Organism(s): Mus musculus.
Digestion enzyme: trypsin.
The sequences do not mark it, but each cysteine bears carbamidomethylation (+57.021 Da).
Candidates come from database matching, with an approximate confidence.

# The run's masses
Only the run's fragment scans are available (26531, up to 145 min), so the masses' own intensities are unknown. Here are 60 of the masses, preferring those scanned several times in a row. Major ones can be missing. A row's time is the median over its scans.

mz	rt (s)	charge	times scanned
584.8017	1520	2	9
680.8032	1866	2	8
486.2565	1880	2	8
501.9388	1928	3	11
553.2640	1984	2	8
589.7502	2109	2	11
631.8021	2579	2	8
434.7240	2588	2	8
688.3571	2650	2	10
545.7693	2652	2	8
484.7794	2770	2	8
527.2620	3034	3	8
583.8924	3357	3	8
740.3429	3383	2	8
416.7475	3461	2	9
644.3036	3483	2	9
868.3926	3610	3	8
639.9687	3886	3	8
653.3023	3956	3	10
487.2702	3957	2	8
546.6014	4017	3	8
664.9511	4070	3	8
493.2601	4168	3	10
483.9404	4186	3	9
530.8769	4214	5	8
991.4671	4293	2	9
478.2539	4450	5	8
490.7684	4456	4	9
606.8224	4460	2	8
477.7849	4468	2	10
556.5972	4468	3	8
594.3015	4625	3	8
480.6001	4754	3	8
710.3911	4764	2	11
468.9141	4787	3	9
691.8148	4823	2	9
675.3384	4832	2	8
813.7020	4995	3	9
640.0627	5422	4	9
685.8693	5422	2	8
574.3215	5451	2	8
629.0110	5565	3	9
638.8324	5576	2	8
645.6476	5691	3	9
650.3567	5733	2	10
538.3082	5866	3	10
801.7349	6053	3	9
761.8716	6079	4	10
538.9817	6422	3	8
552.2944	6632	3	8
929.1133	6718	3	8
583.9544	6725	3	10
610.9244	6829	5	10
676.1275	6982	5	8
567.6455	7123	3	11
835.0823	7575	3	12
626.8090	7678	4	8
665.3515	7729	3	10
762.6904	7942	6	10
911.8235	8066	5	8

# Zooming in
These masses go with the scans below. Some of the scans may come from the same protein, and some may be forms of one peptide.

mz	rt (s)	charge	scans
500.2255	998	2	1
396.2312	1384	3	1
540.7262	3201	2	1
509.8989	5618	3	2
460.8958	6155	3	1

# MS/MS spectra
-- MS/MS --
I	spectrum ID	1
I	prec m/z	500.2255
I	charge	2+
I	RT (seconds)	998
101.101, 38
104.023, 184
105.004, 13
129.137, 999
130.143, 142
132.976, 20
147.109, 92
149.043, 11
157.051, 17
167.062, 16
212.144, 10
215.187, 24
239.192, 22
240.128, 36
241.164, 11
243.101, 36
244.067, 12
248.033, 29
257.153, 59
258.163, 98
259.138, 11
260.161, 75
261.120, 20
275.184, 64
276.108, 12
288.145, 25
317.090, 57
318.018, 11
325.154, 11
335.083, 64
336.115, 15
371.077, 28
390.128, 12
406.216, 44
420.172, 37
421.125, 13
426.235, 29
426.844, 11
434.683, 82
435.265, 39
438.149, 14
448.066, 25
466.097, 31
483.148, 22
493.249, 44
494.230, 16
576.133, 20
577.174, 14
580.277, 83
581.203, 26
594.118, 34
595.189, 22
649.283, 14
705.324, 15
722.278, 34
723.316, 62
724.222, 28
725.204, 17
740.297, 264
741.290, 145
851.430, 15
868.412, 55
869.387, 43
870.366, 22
Peak annotations:
| m/z | ion |
|---|---|
| 147.109 | y1 +K |
| 406.216 | y3 +MQ |
| 493.249 | y4 +S |
| 580.277 | y5 +S |
| 740.297 | y6 +C |
| 868.412 | y7 +K |
| 420.172 | b3 +MKC |
| 722.278 | y6-H2O |
| 741.290 | y6 13C |
Shortlist:
  MKCSSMQK, probability 99%
Source protein: Albumin (Alb, P07724)

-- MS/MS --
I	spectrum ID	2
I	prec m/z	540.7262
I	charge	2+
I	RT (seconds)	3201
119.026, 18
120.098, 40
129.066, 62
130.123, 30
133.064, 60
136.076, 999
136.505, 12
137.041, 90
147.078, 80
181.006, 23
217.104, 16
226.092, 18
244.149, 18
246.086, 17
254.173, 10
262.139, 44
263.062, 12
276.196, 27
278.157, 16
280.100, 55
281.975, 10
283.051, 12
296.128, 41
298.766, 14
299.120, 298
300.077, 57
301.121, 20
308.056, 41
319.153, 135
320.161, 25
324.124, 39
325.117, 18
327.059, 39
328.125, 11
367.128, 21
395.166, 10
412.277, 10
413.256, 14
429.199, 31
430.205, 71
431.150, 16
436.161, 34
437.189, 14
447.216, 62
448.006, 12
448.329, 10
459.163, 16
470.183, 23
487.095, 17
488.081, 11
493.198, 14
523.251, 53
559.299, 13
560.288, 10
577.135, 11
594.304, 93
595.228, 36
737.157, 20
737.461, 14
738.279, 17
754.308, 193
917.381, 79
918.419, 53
Peak annotations:
| m/z | ion |
|---|---|
| 262.139 | y2 +N[Deamidated]K |
| 319.153 | y3 +G |
| 447.216 | y4 +Q |
| 594.304 | y5 +F |
| 754.308 | y6 +C |
| 917.381 | y7 +Y |
| 430.205 | y4-NH3 |
| 459.163 | a3 |
| 436.161 | CFQ internal |
| 136.076 | Y immonium |
| 320.161 | y3 13C |
Shortlist:
  YYCFQGN[Deamidated]K, probability 98%
Source protein: Hemopexin (Hpx, Q91X72)

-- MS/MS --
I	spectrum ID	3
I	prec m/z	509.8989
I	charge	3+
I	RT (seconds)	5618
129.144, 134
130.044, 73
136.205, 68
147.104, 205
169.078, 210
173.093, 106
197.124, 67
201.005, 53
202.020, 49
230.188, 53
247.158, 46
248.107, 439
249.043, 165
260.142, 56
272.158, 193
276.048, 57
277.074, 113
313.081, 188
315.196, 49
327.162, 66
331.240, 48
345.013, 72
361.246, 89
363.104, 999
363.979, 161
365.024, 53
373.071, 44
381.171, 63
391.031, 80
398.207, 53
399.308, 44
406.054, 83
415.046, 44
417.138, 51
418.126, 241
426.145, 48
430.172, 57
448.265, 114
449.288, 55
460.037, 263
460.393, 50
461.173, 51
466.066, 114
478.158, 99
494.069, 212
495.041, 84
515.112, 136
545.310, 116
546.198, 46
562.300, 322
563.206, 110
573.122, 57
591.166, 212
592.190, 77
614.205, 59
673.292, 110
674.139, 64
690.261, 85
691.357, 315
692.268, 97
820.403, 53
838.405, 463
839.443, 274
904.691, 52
Peak annotations:
| m/z | ion |
|---|---|
| 361.246 | y3 +ITK |
| 448.265 | y4 +S |
| 562.300 | y5 +N |
| 691.357 | y6 +E |
| 838.405 | y7 +F |
| 363.104 | b3 +SCD |
| 591.166 | b5 +MP |
| 690.261 | b6 +V |
| 545.310 | y5-NH3 |
| 820.403 | y7-H2O |
Shortlist:
  SCDMPVFENSITK, probability 99%
Source protein: Complement factor H (Cfh, P06909)

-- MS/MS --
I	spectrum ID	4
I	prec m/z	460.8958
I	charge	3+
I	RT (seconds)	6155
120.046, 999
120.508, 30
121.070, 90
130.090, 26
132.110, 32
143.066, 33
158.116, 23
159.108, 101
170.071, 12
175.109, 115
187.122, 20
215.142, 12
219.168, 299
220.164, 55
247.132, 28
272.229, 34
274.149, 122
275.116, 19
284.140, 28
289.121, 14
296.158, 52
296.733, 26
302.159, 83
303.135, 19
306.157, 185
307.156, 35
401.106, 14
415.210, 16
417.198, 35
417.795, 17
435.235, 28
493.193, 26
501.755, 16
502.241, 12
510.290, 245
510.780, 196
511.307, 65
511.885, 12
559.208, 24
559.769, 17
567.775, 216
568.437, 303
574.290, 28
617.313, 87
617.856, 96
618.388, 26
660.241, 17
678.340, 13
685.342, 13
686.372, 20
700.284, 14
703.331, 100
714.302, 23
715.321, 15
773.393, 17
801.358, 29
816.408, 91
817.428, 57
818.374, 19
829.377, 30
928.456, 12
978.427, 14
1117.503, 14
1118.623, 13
Peak annotations:
| m/z | ion |
|---|---|
| 306.157 | y2 +MR |
| 296.158 | y4²⁺ +RE |
| 567.775 | y8²⁺ |
| 617.313 | y9²⁺ +V |
| 417.198 | y3-H2O |
| 574.290 | y4-NH3 |
| 703.331 | y5-NH3 |
| 816.408 | y6-NH3 |
| 501.755 | y7-NH3²⁺ |
| 1117.503 | y8-NH3 |
| 928.456 | b7-H2O |
| 307.156 | y2 13C |
Shortlist:
  FVDWIEREMR, probability 90%
Source protein: Plasminogen (Plg, P20918)

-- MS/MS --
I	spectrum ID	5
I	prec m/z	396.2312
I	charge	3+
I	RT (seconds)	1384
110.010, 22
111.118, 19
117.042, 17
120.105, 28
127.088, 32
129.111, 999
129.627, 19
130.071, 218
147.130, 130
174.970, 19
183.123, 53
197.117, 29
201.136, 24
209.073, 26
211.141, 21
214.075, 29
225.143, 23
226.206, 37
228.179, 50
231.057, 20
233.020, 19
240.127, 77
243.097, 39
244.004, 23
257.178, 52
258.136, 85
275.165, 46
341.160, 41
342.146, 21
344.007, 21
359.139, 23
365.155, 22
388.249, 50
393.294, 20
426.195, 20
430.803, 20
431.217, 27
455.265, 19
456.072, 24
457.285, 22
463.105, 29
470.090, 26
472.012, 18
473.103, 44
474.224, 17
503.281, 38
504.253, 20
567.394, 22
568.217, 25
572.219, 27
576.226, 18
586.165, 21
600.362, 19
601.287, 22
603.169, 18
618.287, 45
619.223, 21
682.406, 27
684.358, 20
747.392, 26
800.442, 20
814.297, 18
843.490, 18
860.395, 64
Peak annotations:
| m/z | ion |
|---|---|
| 275.165 | y2 +QK |
| 388.249 | y3 +I |
| 503.281 | y4 +D |
| 618.287 | y5 +D |
| 228.179 | b2 +VK |
| 258.136 | y2-NH3 |
| 601.287 | y5-NH3 |
| 211.141 | b2-NH3 |
Shortlist:
  VKVNKDDIQK, probability 90%
Source protein: Myosin-9 (Myh9, Q8VDD5)

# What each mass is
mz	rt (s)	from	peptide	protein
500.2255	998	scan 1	MKCSSMQK	Alb
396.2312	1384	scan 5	VKVNKDDIQK	Myh9
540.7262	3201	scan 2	YYCFQGN[Deamidated]K	Hpx
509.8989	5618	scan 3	SCDMPVFENSITK	Cfh
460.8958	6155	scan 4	FVDWIEREMR	Plg